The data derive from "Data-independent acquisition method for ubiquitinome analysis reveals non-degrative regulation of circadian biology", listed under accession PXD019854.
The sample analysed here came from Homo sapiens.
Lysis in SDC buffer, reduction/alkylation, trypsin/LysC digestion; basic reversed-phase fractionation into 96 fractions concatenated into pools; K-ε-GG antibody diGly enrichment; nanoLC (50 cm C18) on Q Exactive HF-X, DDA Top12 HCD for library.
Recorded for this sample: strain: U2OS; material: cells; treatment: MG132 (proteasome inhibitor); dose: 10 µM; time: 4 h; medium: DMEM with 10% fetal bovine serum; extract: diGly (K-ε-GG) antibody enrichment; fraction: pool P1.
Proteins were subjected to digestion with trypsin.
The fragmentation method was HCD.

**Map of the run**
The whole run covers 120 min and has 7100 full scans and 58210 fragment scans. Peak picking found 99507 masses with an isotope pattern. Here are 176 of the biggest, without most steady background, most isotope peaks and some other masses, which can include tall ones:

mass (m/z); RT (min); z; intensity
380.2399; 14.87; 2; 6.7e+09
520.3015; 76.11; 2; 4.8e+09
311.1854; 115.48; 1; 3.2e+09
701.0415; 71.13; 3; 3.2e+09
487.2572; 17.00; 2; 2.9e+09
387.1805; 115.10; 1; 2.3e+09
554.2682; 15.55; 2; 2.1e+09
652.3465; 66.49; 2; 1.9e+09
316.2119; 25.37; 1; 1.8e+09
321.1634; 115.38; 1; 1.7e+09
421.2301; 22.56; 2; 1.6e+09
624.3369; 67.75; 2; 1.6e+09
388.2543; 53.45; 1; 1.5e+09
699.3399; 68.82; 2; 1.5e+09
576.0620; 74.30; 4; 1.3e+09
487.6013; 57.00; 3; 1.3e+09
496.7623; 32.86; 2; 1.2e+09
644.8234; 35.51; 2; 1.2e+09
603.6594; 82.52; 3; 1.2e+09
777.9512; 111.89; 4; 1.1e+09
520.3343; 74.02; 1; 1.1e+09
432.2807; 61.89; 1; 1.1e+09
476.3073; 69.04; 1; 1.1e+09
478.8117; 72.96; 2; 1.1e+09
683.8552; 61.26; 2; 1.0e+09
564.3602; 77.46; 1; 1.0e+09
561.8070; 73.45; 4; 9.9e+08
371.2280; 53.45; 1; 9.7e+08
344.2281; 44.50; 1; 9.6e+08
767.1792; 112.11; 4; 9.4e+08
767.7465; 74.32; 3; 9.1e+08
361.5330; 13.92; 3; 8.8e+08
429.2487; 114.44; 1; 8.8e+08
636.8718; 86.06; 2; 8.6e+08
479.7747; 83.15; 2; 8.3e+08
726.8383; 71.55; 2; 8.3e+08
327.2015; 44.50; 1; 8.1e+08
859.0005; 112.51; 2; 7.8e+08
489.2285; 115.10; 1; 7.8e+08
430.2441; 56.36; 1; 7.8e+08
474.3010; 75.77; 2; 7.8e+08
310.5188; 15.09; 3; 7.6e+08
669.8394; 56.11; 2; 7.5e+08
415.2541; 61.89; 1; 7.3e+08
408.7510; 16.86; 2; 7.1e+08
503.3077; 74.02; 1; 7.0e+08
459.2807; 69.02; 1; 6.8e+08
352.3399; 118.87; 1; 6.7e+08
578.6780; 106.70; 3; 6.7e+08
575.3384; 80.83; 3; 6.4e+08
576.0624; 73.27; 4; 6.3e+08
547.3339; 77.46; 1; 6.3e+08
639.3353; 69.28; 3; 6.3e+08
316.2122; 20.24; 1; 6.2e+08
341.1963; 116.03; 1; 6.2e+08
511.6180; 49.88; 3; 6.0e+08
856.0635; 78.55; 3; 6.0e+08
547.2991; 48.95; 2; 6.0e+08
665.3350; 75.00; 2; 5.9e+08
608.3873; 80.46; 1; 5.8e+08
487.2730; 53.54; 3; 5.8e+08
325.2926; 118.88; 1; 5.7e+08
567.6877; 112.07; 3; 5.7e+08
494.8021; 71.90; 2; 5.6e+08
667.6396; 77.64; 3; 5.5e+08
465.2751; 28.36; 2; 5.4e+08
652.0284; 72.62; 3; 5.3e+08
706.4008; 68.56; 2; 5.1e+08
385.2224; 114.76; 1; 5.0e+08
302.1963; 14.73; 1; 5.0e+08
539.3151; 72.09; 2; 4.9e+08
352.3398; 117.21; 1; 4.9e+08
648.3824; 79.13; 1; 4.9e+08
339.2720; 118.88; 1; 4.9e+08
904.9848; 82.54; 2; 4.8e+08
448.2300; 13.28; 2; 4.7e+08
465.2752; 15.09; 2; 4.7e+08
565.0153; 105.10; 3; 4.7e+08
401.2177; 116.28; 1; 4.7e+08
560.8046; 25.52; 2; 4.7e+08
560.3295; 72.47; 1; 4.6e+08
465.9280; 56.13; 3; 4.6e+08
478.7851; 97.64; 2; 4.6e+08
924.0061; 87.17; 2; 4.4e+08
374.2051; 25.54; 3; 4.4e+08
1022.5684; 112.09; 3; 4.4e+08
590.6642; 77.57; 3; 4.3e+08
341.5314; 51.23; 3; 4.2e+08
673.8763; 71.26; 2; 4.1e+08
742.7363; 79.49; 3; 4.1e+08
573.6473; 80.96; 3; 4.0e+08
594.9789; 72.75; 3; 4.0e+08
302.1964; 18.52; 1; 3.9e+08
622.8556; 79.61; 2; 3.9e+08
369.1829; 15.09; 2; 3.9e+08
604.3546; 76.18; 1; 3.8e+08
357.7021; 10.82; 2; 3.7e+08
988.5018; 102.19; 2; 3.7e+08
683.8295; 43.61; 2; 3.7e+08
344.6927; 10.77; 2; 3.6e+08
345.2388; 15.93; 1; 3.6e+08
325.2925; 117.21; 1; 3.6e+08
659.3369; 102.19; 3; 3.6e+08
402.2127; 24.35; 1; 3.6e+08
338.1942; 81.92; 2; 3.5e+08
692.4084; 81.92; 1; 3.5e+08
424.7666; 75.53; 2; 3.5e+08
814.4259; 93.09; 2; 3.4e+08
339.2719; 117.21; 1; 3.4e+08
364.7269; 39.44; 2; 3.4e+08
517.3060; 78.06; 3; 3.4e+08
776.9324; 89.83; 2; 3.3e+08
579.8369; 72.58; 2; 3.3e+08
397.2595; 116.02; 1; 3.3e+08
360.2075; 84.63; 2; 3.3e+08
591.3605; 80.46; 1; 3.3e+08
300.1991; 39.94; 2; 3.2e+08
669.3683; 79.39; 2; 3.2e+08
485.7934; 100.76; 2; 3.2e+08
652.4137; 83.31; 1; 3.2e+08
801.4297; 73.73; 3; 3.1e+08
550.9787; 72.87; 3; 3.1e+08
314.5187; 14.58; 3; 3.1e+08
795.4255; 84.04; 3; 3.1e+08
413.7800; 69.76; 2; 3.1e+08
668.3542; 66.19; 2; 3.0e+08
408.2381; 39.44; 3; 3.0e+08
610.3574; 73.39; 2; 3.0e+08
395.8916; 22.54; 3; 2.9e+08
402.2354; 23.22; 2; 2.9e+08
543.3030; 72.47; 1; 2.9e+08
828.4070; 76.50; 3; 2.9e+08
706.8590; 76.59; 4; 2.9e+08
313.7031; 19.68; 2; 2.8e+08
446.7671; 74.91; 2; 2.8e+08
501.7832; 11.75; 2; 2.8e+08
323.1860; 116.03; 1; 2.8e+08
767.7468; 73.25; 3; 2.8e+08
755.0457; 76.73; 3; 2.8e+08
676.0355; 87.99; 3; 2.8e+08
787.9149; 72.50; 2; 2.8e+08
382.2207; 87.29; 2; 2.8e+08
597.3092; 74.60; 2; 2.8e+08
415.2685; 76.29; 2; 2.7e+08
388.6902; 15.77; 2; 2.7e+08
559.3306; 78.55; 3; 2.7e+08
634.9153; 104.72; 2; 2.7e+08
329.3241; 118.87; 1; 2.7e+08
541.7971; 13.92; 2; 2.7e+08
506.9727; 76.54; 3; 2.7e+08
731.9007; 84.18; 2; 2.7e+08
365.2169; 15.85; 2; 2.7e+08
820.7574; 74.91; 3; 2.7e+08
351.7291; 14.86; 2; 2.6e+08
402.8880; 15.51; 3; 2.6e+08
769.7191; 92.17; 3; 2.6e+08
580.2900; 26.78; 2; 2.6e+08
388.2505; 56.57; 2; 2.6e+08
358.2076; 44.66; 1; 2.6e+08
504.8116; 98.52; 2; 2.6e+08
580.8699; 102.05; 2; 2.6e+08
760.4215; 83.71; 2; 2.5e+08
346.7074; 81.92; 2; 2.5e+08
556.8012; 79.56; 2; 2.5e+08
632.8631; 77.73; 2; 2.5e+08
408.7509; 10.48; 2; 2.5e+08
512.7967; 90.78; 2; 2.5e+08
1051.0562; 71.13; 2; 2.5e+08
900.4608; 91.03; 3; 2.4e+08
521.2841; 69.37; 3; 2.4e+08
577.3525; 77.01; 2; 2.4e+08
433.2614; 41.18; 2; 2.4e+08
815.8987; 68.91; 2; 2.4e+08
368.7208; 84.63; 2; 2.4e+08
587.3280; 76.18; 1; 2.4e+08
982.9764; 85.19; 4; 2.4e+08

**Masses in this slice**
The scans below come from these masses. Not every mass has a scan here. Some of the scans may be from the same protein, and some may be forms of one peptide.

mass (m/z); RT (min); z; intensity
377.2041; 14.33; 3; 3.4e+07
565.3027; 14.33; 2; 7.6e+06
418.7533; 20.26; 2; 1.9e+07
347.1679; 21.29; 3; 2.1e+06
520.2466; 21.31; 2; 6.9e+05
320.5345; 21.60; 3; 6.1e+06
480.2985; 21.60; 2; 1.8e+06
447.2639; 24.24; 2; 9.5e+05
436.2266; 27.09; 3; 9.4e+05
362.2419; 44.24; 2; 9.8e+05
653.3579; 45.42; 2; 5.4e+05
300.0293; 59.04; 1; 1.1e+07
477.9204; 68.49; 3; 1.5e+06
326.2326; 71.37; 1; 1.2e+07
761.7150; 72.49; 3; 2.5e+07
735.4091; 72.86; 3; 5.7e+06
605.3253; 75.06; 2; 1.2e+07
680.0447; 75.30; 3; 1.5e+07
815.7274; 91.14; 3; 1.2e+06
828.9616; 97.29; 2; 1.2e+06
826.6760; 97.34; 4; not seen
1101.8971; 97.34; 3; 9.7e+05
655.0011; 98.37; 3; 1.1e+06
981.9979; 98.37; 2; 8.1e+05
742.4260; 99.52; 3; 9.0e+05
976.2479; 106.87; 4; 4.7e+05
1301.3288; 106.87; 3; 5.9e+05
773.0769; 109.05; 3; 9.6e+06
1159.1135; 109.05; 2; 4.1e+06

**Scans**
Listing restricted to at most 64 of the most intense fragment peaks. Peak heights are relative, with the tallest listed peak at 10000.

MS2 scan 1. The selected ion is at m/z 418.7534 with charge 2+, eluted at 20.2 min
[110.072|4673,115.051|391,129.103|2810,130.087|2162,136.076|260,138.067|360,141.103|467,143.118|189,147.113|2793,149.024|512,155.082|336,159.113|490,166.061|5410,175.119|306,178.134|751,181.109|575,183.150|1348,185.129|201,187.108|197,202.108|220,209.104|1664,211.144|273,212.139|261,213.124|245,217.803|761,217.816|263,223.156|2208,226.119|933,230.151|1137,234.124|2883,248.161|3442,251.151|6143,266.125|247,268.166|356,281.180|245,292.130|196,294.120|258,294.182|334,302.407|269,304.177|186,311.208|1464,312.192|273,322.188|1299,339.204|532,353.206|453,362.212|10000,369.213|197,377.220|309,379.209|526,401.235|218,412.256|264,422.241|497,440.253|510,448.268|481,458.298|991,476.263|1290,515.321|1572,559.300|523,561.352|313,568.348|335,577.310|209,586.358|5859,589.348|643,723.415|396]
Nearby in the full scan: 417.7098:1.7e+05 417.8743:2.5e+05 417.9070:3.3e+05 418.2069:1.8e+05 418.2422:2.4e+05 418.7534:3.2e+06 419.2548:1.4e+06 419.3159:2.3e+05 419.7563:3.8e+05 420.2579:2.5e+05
Candidate: IHAGPITK
Confidence: confident, 99%
Source protein: 26S proteasome regulatory subunit 10B (PSMC6, P62333)
Annotated peaks: 110.072 [Imm-H], 129.103 [y1-H2O], 130.087 [y1-NH3], 147.113 [y1], 155.082 [internal GP], 181.109 [internal HA-CO], 183.150 [internal PI-CO], 209.104 [internal HA], 211.144 [internal PI], 223.156 [a2], 226.119 [internal AGP], 230.151 [y2-H2O], 248.161 [y2], 251.151 [b2], 266.125 [internal HAG], 268.166 [internal GPI], 294.182 [internal PIT-H2O], 304.177 [b3-H2O], 312.192 [internal PIT], 322.188 [b3], 339.204 [internal AGPI], 353.206 [y7-H2O^2+], 362.212 [y7^2+], 369.213 [internal GPIT], 379.209 [b4], 448.268 [a5], 458.298 [y4], 476.263 [b5], 515.321 [y5], 561.352 [a6], 568.348 [y6-H2O], 586.358 [y6], 589.348 [b6], 723.415 [y7]

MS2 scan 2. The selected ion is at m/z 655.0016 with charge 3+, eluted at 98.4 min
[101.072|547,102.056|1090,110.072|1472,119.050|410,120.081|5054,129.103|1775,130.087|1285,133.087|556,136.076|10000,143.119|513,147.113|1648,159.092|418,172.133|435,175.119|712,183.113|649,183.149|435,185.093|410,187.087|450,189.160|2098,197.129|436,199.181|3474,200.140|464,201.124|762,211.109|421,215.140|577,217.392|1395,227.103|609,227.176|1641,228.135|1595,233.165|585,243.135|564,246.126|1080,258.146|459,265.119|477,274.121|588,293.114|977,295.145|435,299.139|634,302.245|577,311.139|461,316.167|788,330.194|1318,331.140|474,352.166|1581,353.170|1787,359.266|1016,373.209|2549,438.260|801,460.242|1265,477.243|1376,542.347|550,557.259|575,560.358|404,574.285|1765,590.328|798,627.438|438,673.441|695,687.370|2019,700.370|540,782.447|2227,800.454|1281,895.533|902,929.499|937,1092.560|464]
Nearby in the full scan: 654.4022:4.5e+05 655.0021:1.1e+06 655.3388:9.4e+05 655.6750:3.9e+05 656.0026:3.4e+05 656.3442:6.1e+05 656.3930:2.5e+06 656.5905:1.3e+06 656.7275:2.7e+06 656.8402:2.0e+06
Candidate: LNFSVFYYEILNSPEK
Confidence: confident, 99%
Source protein: 14-3-3 protein zeta/delta (YWHAZ, P63104) (or a close relative)
Annotated peaks: 102.056 [Imm-E], 120.081 [Imm-F], 129.103 [y1-H2O], 130.087 [y1-NH3], 136.076 [Imm-Y], 147.113 [y1], 185.093 [internal SP], 199.181 [internal IL-CO], 200.140 [a2], 211.109 [b2-NH3], 215.140 [internal EI-CO], 227.103 [internal PE], 227.176 [internal IL], 228.135 [b2], 243.135 [internal EI], 258.146 [y2-H2O], 265.119 [internal YE-CO], 293.114 [internal YE], 311.139 [internal FY], 373.209 [y3], 460.242 [y4], 557.259 [y5-NH3], 574.285 [y5], 687.370 [y6], 782.447 [y7-H2O], 800.454 [y7], 929.499 [y8], 1092.560 [y9]

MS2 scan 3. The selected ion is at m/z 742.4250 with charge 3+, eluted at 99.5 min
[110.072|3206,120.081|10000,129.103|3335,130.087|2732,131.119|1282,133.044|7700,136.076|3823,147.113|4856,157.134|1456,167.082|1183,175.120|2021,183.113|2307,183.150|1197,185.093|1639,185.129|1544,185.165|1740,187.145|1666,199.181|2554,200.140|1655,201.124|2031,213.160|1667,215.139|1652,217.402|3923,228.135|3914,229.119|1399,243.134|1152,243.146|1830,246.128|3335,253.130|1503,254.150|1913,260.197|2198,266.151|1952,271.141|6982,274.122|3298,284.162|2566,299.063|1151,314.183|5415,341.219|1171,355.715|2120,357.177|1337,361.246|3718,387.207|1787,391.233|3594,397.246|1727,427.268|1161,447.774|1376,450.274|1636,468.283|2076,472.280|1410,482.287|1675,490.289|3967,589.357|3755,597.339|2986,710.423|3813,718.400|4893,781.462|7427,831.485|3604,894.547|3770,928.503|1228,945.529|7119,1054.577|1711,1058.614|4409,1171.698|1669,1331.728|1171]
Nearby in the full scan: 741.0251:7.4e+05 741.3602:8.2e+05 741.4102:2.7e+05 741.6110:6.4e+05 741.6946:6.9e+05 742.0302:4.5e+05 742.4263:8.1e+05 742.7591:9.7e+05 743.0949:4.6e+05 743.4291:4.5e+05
Candidate: AK[GG]PSVLALC[Carbamidomethyl]LLNLEVETLK
Confidence: confident, 99%
Source protein: Cyclin-G2 (CCNG2, Q16589)
Annotated peaks: 129.103 [y1-H2O], 130.087 [y1-NH3], 133.044 [Imm-C(cam)], 147.113 [y1], 157.134 [internal LA-CO], 167.082 [internal PS-H2O], 185.093 [internal PS], 185.129 [internal LA], 185.165 [internal VL-CO], 187.145 [internal TL-CO], 200.140 [internal LN-CO], 201.124 [internal EV-CO], 213.160 [internal VL], 215.139 [internal TL], 228.135 [internal LN], 229.119 [internal EV], 243.134 [internal LE], 246.128 [internal LC[Carbamidomethyl]-CO], 260.197 [y2], 266.151 [internal PSV-H2O], 274.122 [internal LC[Carbamidomethyl]], 284.162 [internal PSV], 314.183 [b2], 341.219 [internal LLN], 355.715 [b6^2+], 357.177 [internal NLE], 361.246 [y3], 387.207 [internal LC[Carbamidomethyl]L], 391.233 [b7^2+], 397.246 [internal PSVL], 447.774 [b8^2+], 468.283 [internal PSVLA], 472.280 [y4-H2O], 490.289 [y4], 589.357 [y5], 597.339 [b5], 710.423 [b6], 718.400 [y6], 781.462 [b7], 831.485 [y7], 894.547 [b8], 928.503 [y8-NH3], 945.529 [y8], 1054.577 [b9], 1058.614 [y9], 1171.698 [y10], 1331.728 [y11]

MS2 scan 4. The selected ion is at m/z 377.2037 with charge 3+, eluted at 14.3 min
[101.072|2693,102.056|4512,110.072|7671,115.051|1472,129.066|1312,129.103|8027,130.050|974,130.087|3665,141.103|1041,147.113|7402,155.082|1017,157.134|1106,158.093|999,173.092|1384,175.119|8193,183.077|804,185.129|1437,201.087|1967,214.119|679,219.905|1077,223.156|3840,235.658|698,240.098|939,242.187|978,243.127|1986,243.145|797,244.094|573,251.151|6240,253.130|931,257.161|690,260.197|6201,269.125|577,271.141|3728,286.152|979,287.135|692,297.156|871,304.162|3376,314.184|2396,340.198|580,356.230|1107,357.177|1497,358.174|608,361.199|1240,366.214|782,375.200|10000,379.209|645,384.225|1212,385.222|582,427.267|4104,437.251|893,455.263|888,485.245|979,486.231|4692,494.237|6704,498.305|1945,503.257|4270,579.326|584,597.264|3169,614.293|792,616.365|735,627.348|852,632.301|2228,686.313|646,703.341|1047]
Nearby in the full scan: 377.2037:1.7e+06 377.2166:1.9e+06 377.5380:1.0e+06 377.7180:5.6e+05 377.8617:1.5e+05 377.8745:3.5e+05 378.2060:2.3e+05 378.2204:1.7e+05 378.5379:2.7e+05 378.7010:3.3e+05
Candidate: AK[GG]LAEQAER
Confidence: confident, 99%
Source protein: 14-3-3 protein zeta/delta (YWHAZ, P63104) (or a close relative)
Annotated peaks: 101.072 [Imm-Q], 102.056 [Imm-E], 158.093 [y1-NH3], 175.119 [y1], 243.127 [y4-H2O^2+], 286.152 [y2-H2O], 287.135 [y2-NH3], 297.156 [b2-NH3], 304.162 [y2], 314.184 [b2], 358.174 [y3-NH3], 375.200 [y3], 427.267 [b3], 485.245 [y4-H2O], 486.231 [y4-NH3], 498.305 [b4], 503.257 [y4], 614.293 [y5-H2O], 627.348 [b5], 632.301 [y5], 686.313 [y6-NH3], 703.341 [y6]

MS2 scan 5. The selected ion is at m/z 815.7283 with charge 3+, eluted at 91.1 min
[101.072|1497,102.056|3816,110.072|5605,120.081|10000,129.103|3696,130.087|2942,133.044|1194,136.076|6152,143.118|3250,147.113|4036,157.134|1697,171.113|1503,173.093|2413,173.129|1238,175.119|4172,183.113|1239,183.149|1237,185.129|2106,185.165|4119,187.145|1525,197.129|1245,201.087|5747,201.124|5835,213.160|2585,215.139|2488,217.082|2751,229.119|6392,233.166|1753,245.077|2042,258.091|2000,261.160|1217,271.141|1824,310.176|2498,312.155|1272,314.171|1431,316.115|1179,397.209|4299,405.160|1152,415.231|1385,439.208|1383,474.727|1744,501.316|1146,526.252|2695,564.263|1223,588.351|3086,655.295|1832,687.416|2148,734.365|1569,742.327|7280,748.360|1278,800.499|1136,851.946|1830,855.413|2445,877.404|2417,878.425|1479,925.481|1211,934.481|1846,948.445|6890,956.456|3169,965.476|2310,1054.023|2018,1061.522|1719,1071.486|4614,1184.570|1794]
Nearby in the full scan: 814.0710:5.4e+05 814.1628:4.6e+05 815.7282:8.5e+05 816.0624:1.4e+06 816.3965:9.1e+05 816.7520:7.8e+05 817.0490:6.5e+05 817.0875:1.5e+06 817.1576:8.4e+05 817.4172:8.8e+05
Candidate: AK[GG]TAFDEAIAELDTLSEESYK
Confidence: confident, 99%
Source protein: 14-3-3 protein zeta/delta (YWHAZ, P63104)
Annotated peaks: 102.056 [Imm-E], 120.081 [Imm-F], 129.103 [y1-H2O], 130.087 [y1-NH3], 136.076 [Imm-Y], 147.113 [y1], 157.134 [internal AI-CO], 173.093 [internal TA], 173.129 [internal LS-CO], 183.113 [internal LS-H2O], 185.129 [internal AI], 187.145 [internal TL-CO], 197.129 [internal TL-H2O], 201.087 [internal EA], 201.124 [internal LS], 215.139 [internal TL], 217.082 [internal DT], 229.119 [internal LD], 245.077 [internal DE], 310.176 [y2], 314.171 [internal EAI], 316.115 [internal DEA], 397.209 [y3], 415.231 [b3], 439.208 [b7^2+], 474.727 [b8^2+], 526.252 [y4], 655.295 [y5], 742.327 [y6], 748.360 [b6], 855.413 [y7], 877.404 [b7], 948.445 [b8], 956.456 [y8], 1061.522 [b9], 1071.486 [y9], 1184.570 [y10]

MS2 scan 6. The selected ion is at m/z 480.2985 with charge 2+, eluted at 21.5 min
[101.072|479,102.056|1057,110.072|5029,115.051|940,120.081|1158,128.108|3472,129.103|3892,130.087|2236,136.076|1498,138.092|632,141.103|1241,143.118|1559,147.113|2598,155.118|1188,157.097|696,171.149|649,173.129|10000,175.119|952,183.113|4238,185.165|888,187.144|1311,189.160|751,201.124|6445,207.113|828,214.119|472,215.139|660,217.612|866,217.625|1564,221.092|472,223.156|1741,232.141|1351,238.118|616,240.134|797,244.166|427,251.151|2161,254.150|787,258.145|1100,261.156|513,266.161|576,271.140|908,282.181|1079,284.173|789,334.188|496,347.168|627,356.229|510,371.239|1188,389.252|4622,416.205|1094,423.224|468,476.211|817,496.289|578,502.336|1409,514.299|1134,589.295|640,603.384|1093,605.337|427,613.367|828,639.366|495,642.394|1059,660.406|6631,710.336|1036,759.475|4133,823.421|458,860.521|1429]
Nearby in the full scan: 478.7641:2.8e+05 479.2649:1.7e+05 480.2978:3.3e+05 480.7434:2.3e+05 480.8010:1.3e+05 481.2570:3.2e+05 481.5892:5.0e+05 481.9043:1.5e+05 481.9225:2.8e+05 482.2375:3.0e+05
Candidate: VTVGTIK[GG]K
Confidence: confident, 99%
Source protein: Polycomb group RING finger protein 5 (PCGF5, Q86SE9)
Annotated peaks: 129.103 [y1-H2O], 130.087 [y1-NH3], 147.113 [y1], 157.097 [internal VG], 173.129 [a2], 183.113 [b2-H2O], 187.144 [internal TI-CO], 201.124 [b2], 215.139 [internal TI], 240.134 [internal TVG-H2O], 258.145 [internal TVG], 282.181 [b3-H2O], 356.229 [internal IK[GG]], 371.239 [y6-H2O^2+], 389.252 [y2], 502.336 [y3], 514.299 [internal GTIK[GG]], 603.384 [y4], 642.394 [y5-H2O], 660.406 [y5], 759.475 [y6], 860.521 [y7]

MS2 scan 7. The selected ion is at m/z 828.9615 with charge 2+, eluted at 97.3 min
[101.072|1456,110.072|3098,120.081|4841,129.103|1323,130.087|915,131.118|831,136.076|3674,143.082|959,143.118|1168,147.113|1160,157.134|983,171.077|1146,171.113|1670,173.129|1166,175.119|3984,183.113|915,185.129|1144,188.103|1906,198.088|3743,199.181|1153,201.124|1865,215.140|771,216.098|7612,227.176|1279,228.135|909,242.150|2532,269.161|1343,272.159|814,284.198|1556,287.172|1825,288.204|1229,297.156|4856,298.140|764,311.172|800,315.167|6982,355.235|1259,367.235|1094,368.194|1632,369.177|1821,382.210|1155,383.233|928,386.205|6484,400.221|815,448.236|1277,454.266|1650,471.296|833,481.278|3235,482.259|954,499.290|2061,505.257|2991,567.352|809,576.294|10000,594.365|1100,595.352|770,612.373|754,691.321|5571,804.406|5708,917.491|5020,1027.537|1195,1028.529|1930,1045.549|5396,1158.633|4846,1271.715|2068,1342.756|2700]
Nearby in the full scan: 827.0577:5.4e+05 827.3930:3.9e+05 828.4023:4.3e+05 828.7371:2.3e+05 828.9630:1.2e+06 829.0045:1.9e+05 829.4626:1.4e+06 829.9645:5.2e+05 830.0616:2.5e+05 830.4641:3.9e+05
Candidate: NTVALLQLLDAGC[Carbamidomethyl]LR
Confidence: confident, 99%
Source protein: Leucine-rich repeat-containing protein 14 (LRRC14, Q15048)
Annotated peaks: 101.072 [Imm-Q], 143.118 [internal VA-CO], 157.134 [internal AL-CO], 171.113 [internal VA], 173.129 [internal TV-CO], 175.119 [y1], 183.113 [internal TV-H2O], 185.129 [internal AL], 188.103 [a2], 198.088 [b2-H2O], 199.181 [internal LL-CO], 201.124 [internal TV], 216.098 [b2], 227.176 [internal LL], 242.150 [internal LQ], 272.159 [internal TVA], 284.198 [internal VAL], 287.172 [a3], 288.204 [y2], 297.156 [b3-H2O], 298.140 [b3-NH3], 315.167 [b3], 355.235 [internal LLQ], 368.194 [b4-H2O], 369.177 [b4-NH3], 386.205 [b4], 448.236 [y3], 471.296 [a5], 481.278 [b5-H2O], 482.259 [b5-NH3], 499.290 [b5], 505.257 [y4], 576.294 [y5], 594.365 [b6-H2O], 595.352 [b6-NH3], 612.373 [b6], 691.321 [y6], 804.406 [y7], 917.491 [y8], 1027.537 [y9-H2O], 1028.529 [y9-NH3], 1045.549 [y9], 1158.633 [y10], 1271.715 [y11], 1342.756 [y12]

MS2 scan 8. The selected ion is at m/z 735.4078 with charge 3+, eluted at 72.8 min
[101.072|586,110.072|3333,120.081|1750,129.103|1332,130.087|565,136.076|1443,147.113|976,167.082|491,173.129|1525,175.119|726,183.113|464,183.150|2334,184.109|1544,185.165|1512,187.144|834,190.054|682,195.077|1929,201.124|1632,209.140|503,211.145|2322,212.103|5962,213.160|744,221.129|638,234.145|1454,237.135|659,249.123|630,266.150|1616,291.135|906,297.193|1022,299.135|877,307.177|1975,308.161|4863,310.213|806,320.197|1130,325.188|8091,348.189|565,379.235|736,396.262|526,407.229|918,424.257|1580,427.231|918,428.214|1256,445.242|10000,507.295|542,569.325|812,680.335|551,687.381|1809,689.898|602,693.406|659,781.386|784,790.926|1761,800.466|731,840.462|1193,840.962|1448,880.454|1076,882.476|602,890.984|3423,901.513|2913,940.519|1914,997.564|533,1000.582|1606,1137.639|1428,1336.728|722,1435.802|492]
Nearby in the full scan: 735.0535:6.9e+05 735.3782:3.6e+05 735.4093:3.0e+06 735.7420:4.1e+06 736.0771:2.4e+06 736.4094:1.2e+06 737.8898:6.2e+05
Candidate: NPLVTVSDLQHVTLK[GG]PNSK
Confidence: confident, 99%
Source protein: Proline-rich protein 11 (PRR11, Q96HE9)
Annotated peaks: 101.072 [Imm-Q], 110.072 [Imm-H], 129.103 [y1-H2O], 130.087 [y1-NH3], 147.113 [y1], 173.129 [internal VT-CO], 183.113 [internal VT-H2O], 183.150 [internal PL-CO], 184.109 [a2], 185.165 [internal LV-CO], 195.077 [b2-NH3], 201.124 [internal VT], 209.140 [internal HV-CO], 211.145 [internal PL], 212.103 [b2], 213.160 [internal LV], 234.145 [y2], 237.135 [internal HV], 297.193 [a3], 299.135 [internal PNS], 307.177 [b3-H2O], 308.161 [b3-NH3], 310.213 [internal PLV], 325.188 [b3], 348.189 [y3], 396.262 [a4], 407.229 [b4-NH3], 424.257 [b4], 427.231 [y4-H2O], 428.214 [y4-NH3], 445.242 [y4], 507.295 [b5-H2O], 569.325 [y9^2+], 687.381 [y5], 689.898 [y11^2+], 790.926 [y13^2+], 800.466 [y6], 840.462 [y14^2+], 840.962 [y14^2+ M+1], 882.476 [y15-NH3^2+], 890.984 [y15^2+], 901.513 [y7], 940.519 [y16^2+], 1000.582 [y8], 1137.639 [y9]

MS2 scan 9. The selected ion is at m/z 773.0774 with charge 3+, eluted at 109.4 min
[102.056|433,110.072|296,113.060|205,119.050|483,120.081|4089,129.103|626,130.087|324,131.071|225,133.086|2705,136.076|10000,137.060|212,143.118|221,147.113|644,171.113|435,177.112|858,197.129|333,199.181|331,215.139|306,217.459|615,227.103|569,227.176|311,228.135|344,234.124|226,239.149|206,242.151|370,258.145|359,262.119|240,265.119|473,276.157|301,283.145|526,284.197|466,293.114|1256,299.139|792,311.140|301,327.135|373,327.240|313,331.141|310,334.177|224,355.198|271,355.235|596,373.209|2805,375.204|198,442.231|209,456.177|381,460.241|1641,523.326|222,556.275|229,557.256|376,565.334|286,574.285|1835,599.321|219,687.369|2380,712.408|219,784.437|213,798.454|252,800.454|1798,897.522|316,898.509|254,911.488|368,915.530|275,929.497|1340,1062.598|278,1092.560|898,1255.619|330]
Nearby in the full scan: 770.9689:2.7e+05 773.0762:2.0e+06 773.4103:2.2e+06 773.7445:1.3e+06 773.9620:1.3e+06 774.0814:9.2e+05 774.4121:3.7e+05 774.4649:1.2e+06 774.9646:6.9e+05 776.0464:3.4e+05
Compared with scan 2, this peptide measures about 354.23 Da heavier. Recurring here: that scan's y1, y3, y4, y5, y6, y7, y8 and y9.
Candidate: LGLALNFSVFYYEILNSPEK
Confidence: confident, 99%
Source protein: 14-3-3 protein zeta/delta (YWHAZ, P63104) (or a close relative)
Annotated peaks: 102.056 [Imm-E], 120.081 [Imm-F], 129.103 [y1-H2O], 130.087 [y1-NH3], 136.076 [Imm-Y], 143.118 [a2], 147.113 [y1], 171.113 [b2], 199.181 [internal IL-CO], 227.103 [internal PE], 227.176 [internal IL], 228.135 [internal LN], 234.124 [internal NF-CO], 242.151 [internal GLA], 258.145 [y2-H2O], 262.119 [internal NF], 265.119 [internal YE-CO], 276.157 [y2], 283.145 [internal FY-CO], 284.197 [b3], 293.114 [internal YE], 299.139 [internal YY-CO], 311.140 [internal FY], 327.135 [internal YY], 327.240 [a4], 334.177 [internal FSV], 355.198 [y3-H2O], 355.235 [b4], 373.209 [y3], 375.204 [internal LNF], 442.231 [y4-H2O], 456.177 [internal YYE], 460.241 [y4], 556.275 [y5-H2O], 557.256 [y5-NH3], 565.334 [b6-NH3], 574.285 [y5], 687.369 [y6], 712.408 [b7-NH3], 798.454 [b8-H2O], 800.454 [y7], 897.522 [b9-H2O], 898.509 [b9-NH3], 911.488 [y8-H2O], 915.530 [b9], 929.497 [y8], 1062.598 [b10], 1092.560 [y9], 1255.619 [y10]

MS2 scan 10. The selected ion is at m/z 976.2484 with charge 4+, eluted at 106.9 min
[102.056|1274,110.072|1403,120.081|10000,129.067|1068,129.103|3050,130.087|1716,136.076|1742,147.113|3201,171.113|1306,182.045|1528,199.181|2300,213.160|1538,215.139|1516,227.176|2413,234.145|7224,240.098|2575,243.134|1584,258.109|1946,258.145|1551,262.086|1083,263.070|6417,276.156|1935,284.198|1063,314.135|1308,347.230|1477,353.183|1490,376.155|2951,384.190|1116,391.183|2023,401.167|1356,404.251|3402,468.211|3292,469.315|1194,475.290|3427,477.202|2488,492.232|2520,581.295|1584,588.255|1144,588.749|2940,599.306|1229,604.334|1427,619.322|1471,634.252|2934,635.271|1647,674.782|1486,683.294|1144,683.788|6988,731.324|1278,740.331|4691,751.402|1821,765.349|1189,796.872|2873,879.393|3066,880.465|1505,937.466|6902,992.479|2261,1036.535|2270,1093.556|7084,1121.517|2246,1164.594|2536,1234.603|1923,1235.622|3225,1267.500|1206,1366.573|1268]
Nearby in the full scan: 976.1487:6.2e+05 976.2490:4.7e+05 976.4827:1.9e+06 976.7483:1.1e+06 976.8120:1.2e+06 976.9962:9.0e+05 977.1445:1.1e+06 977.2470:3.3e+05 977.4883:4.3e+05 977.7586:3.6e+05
Candidate: EQLDIIK[GG]IIDPSAQISPTDSEFIIELNC[Carbamidomethyl]LTDEK
Confidence: fairly confident, 90%
Source protein: Protein FAM199X (FAM199X, Q6PEV8)
Annotated peaks: 102.056 [a1], 120.081 [Imm-F], 129.103 [y1-H2O], 130.087 [y1-NH3], 147.113 [y1], 240.098 [b2-H2O], 258.109 [b2], 258.145 [y2-H2O], 276.156 [y2], 314.135 [internal PTD], 353.183 [b3-H2O], 384.190 [internal PSAQ], 391.183 [y3], 401.167 [internal SPTD], 468.211 [b4-H2O], 469.315 [internal IIK[GG]], 492.232 [y4], 581.295 [b5-H2O], 599.306 [b5], 765.349 [y6], 879.393 [y7], 992.479 [y8], 1121.517 [y9], 1234.603 [y10]

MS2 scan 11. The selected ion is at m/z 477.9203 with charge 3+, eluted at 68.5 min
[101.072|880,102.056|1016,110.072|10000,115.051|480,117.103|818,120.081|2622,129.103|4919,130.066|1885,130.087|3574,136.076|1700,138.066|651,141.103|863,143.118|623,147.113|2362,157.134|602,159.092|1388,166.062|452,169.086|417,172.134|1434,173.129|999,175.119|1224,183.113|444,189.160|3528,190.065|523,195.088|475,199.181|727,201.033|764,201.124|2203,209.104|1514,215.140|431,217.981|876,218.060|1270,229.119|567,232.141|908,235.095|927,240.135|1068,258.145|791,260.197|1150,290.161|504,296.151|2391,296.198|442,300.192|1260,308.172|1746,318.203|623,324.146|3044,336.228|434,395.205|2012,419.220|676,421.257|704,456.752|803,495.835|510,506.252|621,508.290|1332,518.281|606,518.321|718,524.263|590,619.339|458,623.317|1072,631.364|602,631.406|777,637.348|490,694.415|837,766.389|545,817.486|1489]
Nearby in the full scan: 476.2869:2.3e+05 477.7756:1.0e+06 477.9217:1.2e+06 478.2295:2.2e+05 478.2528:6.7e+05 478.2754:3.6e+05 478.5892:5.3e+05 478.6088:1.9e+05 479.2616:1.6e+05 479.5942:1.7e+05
Candidate: AHVLWTTDIYGR
Confidence: confident, 99%
Source protein: Leucine-rich repeat-containing protein 14 (LRRC14, Q15048)
Annotated peaks: 110.072 [Imm-H], 136.076 [Imm-Y], 159.092 [Imm-W], 175.119 [y1], 209.104 [b2], 232.141 [y2], 290.161 [b3-H2O], 308.172 [b3], 395.205 [y3], 421.257 [b4], 506.252 [y8^2+], 508.290 [y4], 623.317 [y5]

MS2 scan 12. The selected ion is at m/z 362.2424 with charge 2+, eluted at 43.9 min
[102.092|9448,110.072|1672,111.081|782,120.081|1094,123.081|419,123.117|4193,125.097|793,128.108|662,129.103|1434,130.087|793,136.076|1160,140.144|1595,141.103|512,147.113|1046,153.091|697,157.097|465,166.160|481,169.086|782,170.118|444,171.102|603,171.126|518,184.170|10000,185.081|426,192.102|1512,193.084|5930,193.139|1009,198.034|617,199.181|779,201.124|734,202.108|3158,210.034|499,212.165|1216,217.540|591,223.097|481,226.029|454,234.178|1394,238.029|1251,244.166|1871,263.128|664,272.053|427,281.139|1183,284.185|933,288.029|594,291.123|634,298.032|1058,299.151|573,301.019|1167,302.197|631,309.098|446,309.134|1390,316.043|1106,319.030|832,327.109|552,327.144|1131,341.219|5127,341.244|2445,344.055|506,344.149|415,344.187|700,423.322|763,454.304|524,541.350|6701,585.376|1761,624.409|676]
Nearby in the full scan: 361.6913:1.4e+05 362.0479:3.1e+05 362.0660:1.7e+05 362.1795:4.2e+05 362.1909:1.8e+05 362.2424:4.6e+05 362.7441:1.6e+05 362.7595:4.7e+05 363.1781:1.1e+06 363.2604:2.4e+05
Candidate: VGIIPPK
Confidence: fairly confident, 90%
Source protein: 26S proteasome regulatory subunit 10B (PSMC6, P62333)
Annotated peaks: 129.103 [a2], 130.087 [y1-NH3], 147.113 [y1], 157.097 [b2], 244.166 [y2], 341.219 [y3], 454.304 [y4], 624.409 [y6]

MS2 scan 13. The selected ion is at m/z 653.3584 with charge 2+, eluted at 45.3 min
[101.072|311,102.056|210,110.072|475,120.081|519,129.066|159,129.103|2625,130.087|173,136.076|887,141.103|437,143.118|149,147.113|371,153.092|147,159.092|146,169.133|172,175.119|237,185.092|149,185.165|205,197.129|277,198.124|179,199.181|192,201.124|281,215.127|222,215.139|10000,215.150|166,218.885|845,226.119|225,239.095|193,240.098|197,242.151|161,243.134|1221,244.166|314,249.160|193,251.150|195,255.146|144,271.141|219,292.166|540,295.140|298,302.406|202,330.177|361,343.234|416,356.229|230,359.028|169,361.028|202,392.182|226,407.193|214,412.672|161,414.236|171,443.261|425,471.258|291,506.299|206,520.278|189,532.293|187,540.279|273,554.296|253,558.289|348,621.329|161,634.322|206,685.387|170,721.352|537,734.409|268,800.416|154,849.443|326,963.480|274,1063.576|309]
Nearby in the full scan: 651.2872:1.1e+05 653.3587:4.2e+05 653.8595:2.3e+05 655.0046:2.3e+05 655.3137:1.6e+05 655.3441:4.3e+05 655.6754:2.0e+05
Candidate: LESK[GG]LDYKPV
Confidence: confident, 99%
Source protein: 26S proteasome regulatory subunit 10B (PSMC6, P62333)
Annotated peaks: 102.056 [Imm-E], 136.076 [Imm-Y], 197.129 [y2-H2O], 215.139 [y2], 243.134 [b2], 292.166 [internal YK], 330.177 [internal SK[GG]], 343.234 [y3], 356.229 [internal K[GG]L], 392.182 [internal LDY], 407.193 [internal DYK], 443.261 [internal SK[GG]L], 471.258 [internal K[GG]LD], 506.299 [y4], 520.278 [internal LDYK], 532.293 [y8^2+], 554.296 [b4-H2O], 558.289 [internal SK[GG]LD], 621.329 [y5], 634.322 [internal K[GG]LDY], 685.387 [b5], 734.409 [y6], 800.416 [b6], 963.480 [b7], 1063.576 [y8]

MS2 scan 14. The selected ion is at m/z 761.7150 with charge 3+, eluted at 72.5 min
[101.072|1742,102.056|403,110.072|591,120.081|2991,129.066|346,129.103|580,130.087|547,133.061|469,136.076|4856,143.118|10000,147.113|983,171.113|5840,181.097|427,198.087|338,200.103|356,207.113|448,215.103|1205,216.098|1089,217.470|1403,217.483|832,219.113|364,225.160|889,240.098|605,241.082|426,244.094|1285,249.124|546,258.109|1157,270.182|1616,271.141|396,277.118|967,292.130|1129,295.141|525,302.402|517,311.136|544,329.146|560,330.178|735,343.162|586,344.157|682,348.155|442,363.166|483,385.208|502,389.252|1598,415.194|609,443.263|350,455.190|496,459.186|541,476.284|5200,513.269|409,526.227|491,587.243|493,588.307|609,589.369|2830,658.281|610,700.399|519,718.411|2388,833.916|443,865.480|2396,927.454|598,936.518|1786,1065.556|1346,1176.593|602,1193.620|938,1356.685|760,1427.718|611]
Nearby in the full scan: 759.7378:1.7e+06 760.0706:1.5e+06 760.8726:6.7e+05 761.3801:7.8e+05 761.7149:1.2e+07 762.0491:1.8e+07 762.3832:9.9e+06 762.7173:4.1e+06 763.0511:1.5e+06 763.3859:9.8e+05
Candidate: GIVDQSQQAYQEAFEISK[GG]K
Confidence: confident, 99%
Source protein: 14-3-3 protein zeta/delta (YWHAZ, P63104)
Annotated peaks: 101.072 [Imm-Q], 102.056 [Imm-E], 120.081 [Imm-F], 129.103 [y1-H2O], 130.087 [y1-NH3], 136.076 [Imm-Y], 143.118 [a2], 147.113 [y1], 171.113 [b2], 198.087 [internal QS-H2O], 200.103 [internal QA], 215.103 [internal VD], 216.098 [internal QS], 219.113 [internal AF], 240.098 [internal QE-H2O], 244.094 [internal DQ], 249.124 [internal FE-CO], 258.109 [internal QE], 270.182 [b3], 277.118 [internal FE], 292.130 [internal YQ], 311.136 [internal QEA-H2O], 329.146 [internal QEA], 330.178 [internal SK[GG]], 343.162 [internal VDQ], 344.157 [internal QSQ], 348.155 [internal EAF], 363.166 [internal QAY], 385.208 [b4], 389.252 [y2], 415.194 [internal SQQA], 443.263 [internal ISK[GG]], 459.186 [internal DQSQ], 476.284 [y3], 513.269 [b5], 588.307 [y9-H2O^2+], 589.369 [y4], 700.399 [y5-H2O], 718.411 [y5], 833.916 [y13-NH3^2+], 865.480 [y6], 927.454 [b9], 936.518 [y7], 1065.556 [y8], 1176.593 [y9-NH3], 1193.620 [y9], 1356.685 [y10], 1427.718 [y11]

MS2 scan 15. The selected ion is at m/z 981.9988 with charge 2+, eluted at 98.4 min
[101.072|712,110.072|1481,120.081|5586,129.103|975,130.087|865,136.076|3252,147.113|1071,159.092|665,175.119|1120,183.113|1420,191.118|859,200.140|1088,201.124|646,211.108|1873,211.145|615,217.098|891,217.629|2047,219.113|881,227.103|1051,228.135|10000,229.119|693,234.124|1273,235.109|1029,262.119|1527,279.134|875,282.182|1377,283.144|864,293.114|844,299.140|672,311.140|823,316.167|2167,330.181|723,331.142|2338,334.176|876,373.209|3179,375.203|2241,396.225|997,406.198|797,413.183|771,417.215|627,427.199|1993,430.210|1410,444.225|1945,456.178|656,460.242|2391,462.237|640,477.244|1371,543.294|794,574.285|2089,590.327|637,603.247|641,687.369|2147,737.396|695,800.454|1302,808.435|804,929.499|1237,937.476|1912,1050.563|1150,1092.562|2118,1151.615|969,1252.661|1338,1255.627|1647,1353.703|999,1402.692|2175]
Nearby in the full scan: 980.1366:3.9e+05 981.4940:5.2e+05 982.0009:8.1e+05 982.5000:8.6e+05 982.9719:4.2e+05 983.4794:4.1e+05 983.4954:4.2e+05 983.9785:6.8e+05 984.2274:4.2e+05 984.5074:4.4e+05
Same neutral mass as scan 2, in a different charge state and at about the same time. Shared peaks include scan 2's y1, y3, y4, y5, y6, y7, y8 and y9.
Candidate: LNFSVFYYEILNSPEK
Confidence: confident, 99%
Source protein: 14-3-3 protein zeta/delta (YWHAZ, P63104) (or a close relative)
Annotated peaks: 120.081 [Imm-F], 129.103 [y1-H2O], 130.087 [y1-NH3], 136.076 [Imm-Y], 147.113 [y1], 200.140 [a2], 211.108 [b2-NH3], 217.098 [internal FS-H2O], 227.103 [internal PE], 228.135 [b2], 234.124 [internal NF-CO], 235.109 [internal FS], 262.119 [internal NF], 283.144 [internal FY-CO], 293.114 [internal YE], 311.140 [internal FY], 316.167 [internal FSV-H2O], 334.176 [internal FSV], 373.209 [y3], 375.203 [b3], 406.198 [internal YEI], 444.225 [b4-H2O], 456.178 [internal YYE], 460.242 [y4], 462.237 [b4], 543.294 [b5-H2O], 574.285 [y5], 603.247 [internal FYYE], 687.369 [y6], 800.454 [y7], 929.499 [y8], 1092.562 [y9], 1255.627 [y10], 1402.692 [y11]

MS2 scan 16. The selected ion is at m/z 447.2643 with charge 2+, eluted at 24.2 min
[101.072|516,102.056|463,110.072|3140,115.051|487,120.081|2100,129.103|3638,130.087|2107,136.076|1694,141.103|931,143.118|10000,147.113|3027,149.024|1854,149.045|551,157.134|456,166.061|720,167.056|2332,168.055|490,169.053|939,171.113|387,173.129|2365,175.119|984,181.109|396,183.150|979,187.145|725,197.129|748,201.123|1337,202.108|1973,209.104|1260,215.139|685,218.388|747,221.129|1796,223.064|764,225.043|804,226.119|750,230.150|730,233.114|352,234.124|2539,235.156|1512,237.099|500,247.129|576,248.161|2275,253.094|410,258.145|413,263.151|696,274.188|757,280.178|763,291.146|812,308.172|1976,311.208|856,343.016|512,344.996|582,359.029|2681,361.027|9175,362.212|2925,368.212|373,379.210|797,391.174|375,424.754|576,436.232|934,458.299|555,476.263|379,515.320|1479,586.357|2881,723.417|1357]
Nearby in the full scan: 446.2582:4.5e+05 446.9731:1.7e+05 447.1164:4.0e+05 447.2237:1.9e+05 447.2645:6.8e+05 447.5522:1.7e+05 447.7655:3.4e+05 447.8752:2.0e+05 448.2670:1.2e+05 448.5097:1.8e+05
Compared with scan 1, the neutral mass is about 57.02 Da heavier. Shared peaks include scan 1's y1, y2, y4, y5, y6, y7 and y7^2+. Shifted by that mass: scan 1's b2 to 308.172, b3 to 379.210, b4 to 436.232.
Candidate: [Carbamidomethyl]-IHAGPITK
Confidence: fairly confident, 90%
Source protein: 26S proteasome regulatory subunit 10B (PSMC6, P62333)
Annotated peaks: 110.072 [Imm-H], 129.103 [y1-H2O], 130.087 [y1-NH3], 143.118 [a1], 147.113 [y1], 171.113 [b1], 226.119 [internal AGP], 230.150 [y2-H2O], 248.161 [y2], 280.178 [a2], 308.172 [b2], 362.212 [y7^2+], 379.210 [b3], 436.232 [b4], 458.299 [y4], 515.320 [y5], 586.357 [y6], 723.417 [y7]

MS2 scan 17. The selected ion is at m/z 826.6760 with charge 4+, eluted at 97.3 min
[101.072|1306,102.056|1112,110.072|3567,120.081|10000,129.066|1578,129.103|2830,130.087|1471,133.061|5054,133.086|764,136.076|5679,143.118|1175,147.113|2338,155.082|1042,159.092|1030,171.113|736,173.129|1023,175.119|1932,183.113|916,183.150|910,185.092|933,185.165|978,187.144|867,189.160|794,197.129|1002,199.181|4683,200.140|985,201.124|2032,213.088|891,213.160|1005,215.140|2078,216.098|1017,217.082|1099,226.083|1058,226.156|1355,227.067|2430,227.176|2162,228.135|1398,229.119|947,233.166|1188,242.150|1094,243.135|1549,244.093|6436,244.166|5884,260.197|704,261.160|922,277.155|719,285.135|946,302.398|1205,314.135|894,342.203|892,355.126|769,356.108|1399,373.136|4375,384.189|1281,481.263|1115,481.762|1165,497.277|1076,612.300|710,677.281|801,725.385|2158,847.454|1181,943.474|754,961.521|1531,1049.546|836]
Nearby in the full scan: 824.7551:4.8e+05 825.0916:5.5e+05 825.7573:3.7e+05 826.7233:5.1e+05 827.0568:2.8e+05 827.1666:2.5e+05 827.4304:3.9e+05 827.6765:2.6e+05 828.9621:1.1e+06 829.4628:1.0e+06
Candidate: IIDPSAQISPTDSEFIIELNC[Carbamidomethyl]LTDEK[GG]LK
Confidence: tentative, 60%
Source protein: Protein FAM199X (FAM199X, Q6PEV8), if the peptide is right
Annotated peaks: 101.072 [Imm-Q], 102.056 [Imm-E], 120.081 [Imm-F], 129.103 [y1-H2O], 130.087 [y1-NH3], 147.113 [y1], 199.181 [a2], 227.176 [b2], 260.197 [y2], 314.135 [internal PTD], 342.203 [b3], 384.189 [internal PSAQ], 677.281 [internal PTDSEF], 725.385 [b7], 847.454 [y6]

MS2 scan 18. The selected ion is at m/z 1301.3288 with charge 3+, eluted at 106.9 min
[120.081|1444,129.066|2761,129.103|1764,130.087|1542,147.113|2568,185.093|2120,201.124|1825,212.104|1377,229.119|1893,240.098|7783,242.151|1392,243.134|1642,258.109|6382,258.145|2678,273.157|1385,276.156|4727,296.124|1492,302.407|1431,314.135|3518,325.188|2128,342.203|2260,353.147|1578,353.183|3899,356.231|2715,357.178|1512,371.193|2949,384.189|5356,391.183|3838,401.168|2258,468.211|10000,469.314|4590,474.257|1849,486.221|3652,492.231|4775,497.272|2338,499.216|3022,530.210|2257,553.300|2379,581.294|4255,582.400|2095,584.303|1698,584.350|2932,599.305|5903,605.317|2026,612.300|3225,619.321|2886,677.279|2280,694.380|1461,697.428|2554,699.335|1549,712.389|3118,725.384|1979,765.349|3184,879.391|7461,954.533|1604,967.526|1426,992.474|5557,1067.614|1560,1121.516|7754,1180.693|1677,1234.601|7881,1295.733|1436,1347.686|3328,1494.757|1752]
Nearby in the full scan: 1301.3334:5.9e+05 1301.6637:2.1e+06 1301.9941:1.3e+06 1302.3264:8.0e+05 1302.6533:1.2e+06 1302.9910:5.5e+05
Same neutral mass as scan 10, at another charge and at about the same time. Recurring here: that scan's y2, y3, y4, y6, y7, y8, y9 and y10.
Candidate: EQLDIIK[GG]IIDPSAQISPTDSEFIIELNC[Carbamidomethyl]LTDEK
Confidence: confident, 99%
Source protein: Protein FAM199X (FAM199X, Q6PEV8)
Annotated peaks: 120.081 [Imm-F], 129.103 [y1-H2O], 130.087 [y1-NH3], 147.113 [y1], 185.093 [internal PS], 201.124 [internal IS], 229.119 [internal LD], 240.098 [b2-H2O], 242.151 [internal QL], 243.134 [internal IE], 258.109 [b2], 258.145 [y2-H2O], 276.156 [y2], 296.124 [internal PTD-H2O], 314.135 [internal PTD], 342.203 [internal LDI], 353.183 [b3-H2O], 356.231 [internal IK[GG]], 357.178 [internal QLD], 371.193 [b3], 384.189 [internal PSAQ], 391.183 [y3], 401.168 [internal SPTD], 468.211 [b4-H2O], 469.314 [internal IIK[GG]], 486.221 [b4], 492.231 [y4], 497.272 [internal PSAQI], 530.210 [internal PTDSE], 581.294 [b5-H2O], 582.400 [internal IIK[GG]I], 584.303 [internal PSAQIS], 599.305 [b5], 605.317 [y5], 677.279 [internal PTDSEF], 694.380 [b6-H2O], 712.389 [b6], 765.349 [y6], 879.391 [y7], 954.533 [b7], 992.474 [y8], 1067.614 [b8], 1121.516 [y9], 1180.693 [b9], 1234.601 [y10], 1295.733 [b10], 1347.686 [y11], 1494.757 [y12]

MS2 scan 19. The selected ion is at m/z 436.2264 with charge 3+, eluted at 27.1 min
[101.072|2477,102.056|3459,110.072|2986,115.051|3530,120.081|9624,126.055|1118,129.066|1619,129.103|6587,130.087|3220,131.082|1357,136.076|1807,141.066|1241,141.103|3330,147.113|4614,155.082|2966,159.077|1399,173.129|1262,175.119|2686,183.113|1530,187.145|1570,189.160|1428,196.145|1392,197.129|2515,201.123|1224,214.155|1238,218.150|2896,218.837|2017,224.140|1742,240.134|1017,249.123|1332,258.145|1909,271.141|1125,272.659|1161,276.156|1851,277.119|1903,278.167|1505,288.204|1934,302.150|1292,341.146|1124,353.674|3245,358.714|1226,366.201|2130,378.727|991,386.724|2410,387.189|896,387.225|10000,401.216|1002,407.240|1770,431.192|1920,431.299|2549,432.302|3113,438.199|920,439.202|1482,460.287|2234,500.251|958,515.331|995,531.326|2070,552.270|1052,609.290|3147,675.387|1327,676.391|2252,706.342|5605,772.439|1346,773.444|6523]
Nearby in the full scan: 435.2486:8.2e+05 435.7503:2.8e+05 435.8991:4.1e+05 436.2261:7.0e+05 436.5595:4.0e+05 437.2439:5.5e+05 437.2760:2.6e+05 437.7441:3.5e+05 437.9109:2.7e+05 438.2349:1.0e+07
Candidate: GTK[GG]VTPGFEEK
Confidence: confident, 98%
Source protein: Malonate--CoA ligase ACSF3, mitochondrial (ACSF3, Q4G176)
Annotated peaks: 102.056 [Imm-E], 120.081 [Imm-F], 129.103 [y1-H2O], 130.087 [y1-NH3], 131.082 [a2], 141.066 [b2-H2O], 147.113 [y1], 159.077 [b2], 258.145 [y2-H2O], 276.156 [y2], 302.150 [internal PGF], 353.674 [y6^2+], 387.189 [y3-H2O], 401.216 [b3], 431.192 [internal PGFE], 552.270 [y4], 609.290 [y5], 706.342 [y6]

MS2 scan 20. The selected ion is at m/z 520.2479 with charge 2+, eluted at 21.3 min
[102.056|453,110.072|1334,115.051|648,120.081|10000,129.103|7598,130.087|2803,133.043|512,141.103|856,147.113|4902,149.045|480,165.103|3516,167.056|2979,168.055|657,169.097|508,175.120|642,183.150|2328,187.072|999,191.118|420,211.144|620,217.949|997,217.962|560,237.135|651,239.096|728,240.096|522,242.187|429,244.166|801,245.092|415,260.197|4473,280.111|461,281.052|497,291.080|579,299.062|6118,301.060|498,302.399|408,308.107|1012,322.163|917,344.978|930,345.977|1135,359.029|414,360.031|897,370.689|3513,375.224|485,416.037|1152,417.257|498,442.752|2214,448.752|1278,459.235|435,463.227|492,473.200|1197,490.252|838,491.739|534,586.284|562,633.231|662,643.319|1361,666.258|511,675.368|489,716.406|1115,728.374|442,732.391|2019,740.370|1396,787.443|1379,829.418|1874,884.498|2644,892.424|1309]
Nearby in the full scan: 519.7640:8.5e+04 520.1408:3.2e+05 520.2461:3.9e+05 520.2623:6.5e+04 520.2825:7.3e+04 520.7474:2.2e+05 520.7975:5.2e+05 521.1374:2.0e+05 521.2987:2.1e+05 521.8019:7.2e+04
Candidate: FC[Carbamidomethyl]K[GG]DDIK
Confidence: confident, 99%
Source protein: Protein mono-ADP-ribosyltransferase PARP11 (PARP11, Q9NR21)
Annotated peaks: 120.081 [Imm-F], 129.103 [y1-H2O], 130.087 [y1-NH3], 133.043 [Imm-C(cam)], 147.113 [y1], 242.187 [y2-H2O], 260.197 [y2], 280.111 [a2], 308.107 [b2], 375.224 [y3], 473.200 [internal K[GG]DD], 490.252 [y4], 586.284 [internal K[GG]DDI], 633.231 [internal C[Carbamidomethyl]K[GG]DD], 732.391 [y5], 892.424 [y6]

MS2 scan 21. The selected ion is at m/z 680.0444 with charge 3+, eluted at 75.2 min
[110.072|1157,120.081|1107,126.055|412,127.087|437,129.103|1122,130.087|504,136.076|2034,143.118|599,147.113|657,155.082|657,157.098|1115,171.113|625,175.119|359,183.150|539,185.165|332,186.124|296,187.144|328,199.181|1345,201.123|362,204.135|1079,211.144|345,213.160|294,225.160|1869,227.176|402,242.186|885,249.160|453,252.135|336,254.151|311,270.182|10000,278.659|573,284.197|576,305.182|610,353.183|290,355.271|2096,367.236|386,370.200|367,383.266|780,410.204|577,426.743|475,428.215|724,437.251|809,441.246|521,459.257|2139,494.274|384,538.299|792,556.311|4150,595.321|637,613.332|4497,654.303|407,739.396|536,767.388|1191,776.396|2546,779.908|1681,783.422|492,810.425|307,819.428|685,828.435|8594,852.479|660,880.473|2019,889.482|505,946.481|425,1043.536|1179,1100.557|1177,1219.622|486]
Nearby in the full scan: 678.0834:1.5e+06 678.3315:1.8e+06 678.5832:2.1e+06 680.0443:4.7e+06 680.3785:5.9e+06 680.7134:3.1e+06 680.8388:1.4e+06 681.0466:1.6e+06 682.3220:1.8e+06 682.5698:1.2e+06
Candidate: VGIIPPK[GG]GC[Carbamidomethyl]LLYGPPGTGK
Confidence: confident, 99%
Source protein: 26S proteasome regulatory subunit 10B (PSMC6, P62333)
Annotated peaks: 127.087 [internal GP-CO], 129.103 [a2], 130.087 [y1-NH3], 136.076 [Imm-Y], 143.118 [internal GI-CO], 147.113 [y1], 155.082 [internal GP], 157.098 [b2], 171.113 [internal GI], 183.150 [internal IP-CO], 186.124 [y2-H2O], 199.181 [internal II-CO], 204.135 [y2], 211.144 [internal IP], 227.176 [internal II], 242.186 [a3], 252.135 [internal GPP], 270.182 [b3], 278.659 [y6^2+], 284.197 [internal GII], 305.182 [y3], 353.183 [internal PPGT], 355.271 [a4], 383.266 [b4], 410.204 [internal PPGTG], 437.251 [internal PPK[GG]], 441.246 [y5-H2O], 459.257 [y5], 494.274 [internal PPK[GG]G], 538.299 [y6-H2O], 556.311 [y6], 595.321 [y7-H2O], 613.332 [y7], 654.303 [internal PPK[GG]GC[Carbamidomethyl]], 767.388 [internal PPK[GG]GC[Carbamidomethyl]L], 776.396 [y8], 779.908 [y14^2+], 783.422 [internal PK[GG]GC[Carbamidomethyl]LL], 819.428 [y15-H2O^2+], 828.435 [y15^2+], 889.482 [y9], 1219.622 [y12]

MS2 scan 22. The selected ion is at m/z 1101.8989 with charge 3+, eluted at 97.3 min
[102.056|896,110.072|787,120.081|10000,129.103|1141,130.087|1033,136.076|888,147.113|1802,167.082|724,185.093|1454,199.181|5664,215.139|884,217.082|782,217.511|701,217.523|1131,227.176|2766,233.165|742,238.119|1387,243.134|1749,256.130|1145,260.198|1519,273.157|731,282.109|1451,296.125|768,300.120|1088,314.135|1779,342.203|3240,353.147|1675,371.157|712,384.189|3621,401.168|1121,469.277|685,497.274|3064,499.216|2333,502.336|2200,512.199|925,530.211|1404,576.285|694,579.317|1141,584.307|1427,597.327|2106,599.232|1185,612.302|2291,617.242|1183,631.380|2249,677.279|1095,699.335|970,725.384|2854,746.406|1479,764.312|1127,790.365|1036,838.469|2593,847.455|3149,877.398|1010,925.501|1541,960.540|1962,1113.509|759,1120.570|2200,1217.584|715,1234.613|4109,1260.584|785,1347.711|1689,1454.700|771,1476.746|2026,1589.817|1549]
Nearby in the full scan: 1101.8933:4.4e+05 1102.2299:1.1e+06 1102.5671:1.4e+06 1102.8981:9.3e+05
Candidate: IIDPSAQISPTDSEFIIELNC[Carbamidomethyl]LTDEK[GG]LK
Confidence: confident, 99%
Source protein: Protein FAM199X (FAM199X, Q6PEV8)
Annotated peaks: 102.056 [Imm-E], 120.081 [Imm-F], 129.103 [y1-H2O], 130.087 [y1-NH3], 147.113 [y1], 167.082 [internal PS-H2O], 185.093 [internal PS], 199.181 [a2], 215.139 [internal LT], 217.082 [internal TD], 227.176 [b2], 238.119 [internal PSA-H2O], 243.134 [internal IE], 256.130 [internal PSA], 260.198 [y2], 282.109 [internal DPS-H2O], 296.125 [internal PTD-H2O], 300.120 [internal DPS], 314.135 [internal PTD], 342.203 [b3], 371.157 [internal DPSA], 384.189 [internal PSAQ], 401.168 [internal SPTD], 497.274 [internal PSAQI], 502.336 [y3], 530.211 [internal PTDSE], 579.317 [b6-H2O], 584.307 [internal PSAQIS], 597.327 [b6], 631.380 [y4], 677.279 [internal PTDSEF], 725.384 [b7], 746.406 [y5], 838.469 [b8], 847.455 [y6], 925.501 [b9], 960.540 [y7], 1120.570 [y8], 1217.584 [y9-NH3], 1234.613 [y9], 1454.700 [b14], 1476.746 [y11], 1589.817 [y12]

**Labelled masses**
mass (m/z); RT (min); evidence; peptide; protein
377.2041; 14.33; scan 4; AK[GG]LAEQAER; YWHAZ (or a close relative)
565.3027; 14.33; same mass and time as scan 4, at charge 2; AK[GG]LAEQAER; YWHAZ (or a close relative)
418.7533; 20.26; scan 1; IHAGPITK; PSMC6
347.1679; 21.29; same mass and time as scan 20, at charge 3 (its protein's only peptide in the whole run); FC[Carbamidomethyl]K[GG]DDIK; PARP11 (rests on one peptide)
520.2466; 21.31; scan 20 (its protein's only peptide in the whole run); FC[Carbamidomethyl]K[GG]DDIK; PARP11 (rests on one peptide)
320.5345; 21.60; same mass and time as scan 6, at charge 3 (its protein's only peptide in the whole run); VTVGTIK[GG]K; PCGF5 (rests on one peptide)
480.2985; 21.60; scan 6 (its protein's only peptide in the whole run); VTVGTIK[GG]K; PCGF5 (rests on one peptide)
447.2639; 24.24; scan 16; [Carbamidomethyl]-IHAGPITK; PSMC6
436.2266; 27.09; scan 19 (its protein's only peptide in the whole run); GTK[GG]VTPGFEEK; ACSF3 (rests on one peptide)
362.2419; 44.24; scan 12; VGIIPPK; PSMC6
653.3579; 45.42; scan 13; LESK[GG]LDYKPV; PSMC6
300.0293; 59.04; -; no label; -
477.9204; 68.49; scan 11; AHVLWTTDIYGR; LRRC14
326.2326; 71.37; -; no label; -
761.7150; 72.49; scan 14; GIVDQSQQAYQEAFEISK[GG]K; YWHAZ
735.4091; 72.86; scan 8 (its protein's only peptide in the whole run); NPLVTVSDLQHVTLK[GG]PNSK; PRR11 (rests on one peptide)
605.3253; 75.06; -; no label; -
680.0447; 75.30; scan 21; VGIIPPK[GG]GC[Carbamidomethyl]LLYGPPGTGK; PSMC6
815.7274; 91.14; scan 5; AK[GG]TAFDEAIAELDTLSEESYK; YWHAZ
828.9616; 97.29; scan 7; NTVALLQLLDAGC[Carbamidomethyl]LR; LRRC14
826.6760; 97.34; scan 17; IIDPSAQISPTDSEFIIELNC[Carbamidomethyl]LTDEK[GG]LK (uncertain); FAM199X, if the peptide is right
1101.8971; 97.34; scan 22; IIDPSAQISPTDSEFIIELNC[Carbamidomethyl]LTDEK[GG]LK; FAM199X
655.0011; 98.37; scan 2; LNFSVFYYEILNSPEK; YWHAZ (or a close relative)
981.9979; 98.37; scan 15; LNFSVFYYEILNSPEK; YWHAZ (or a close relative)
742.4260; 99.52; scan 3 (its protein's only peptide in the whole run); AK[GG]PSVLALC[Carbamidomethyl]LLNLEVETLK; CCNG2 (rests on one peptide)
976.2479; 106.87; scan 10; EQLDIIK[GG]IIDPSAQISPTDSEFIIELNC[Carbamidomethyl]LTDEK; FAM199X
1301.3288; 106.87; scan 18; EQLDIIK[GG]IIDPSAQISPTDSEFIIELNC[Carbamidomethyl]LTDEK; FAM199X
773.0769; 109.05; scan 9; LGLALNFSVFYYEILNSPEK; YWHAZ (or a close relative)
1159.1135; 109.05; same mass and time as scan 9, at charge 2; LGLALNFSVFYYEILNSPEK; YWHAZ (or a close relative)

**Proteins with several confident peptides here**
- Scans 1, 12, 13, 16 and 21: 4 peptides of 26S proteasome regulatory subunit 10B (PSMC6, P62333). These scans cover residues 162-180, 315-322 and 380-389 of its 389 residues.
- Scans 2, 4, 5, 9, 14 and 15: 5 peptides of 14-3-3 protein zeta/delta (YWHAZ, P63104). These scans cover residues 10-18, 140-158, 168-187 and 192-212 of its 245 residues. 3 of the peptides could also come from a close relative.
- Scans 7 and 11: 2 peptides of Leucine-rich repeat-containing protein 14 (LRRC14, Q15048). These scans cover residues 209-223 and 474-485 of its 493 residues.
- Scans 10, 18 and 22: 2 peptides of Protein FAM199X (FAM199X, Q6PEV8). These scans cover residues 208-242 of its 388 residues. Scan 17 may belong here too.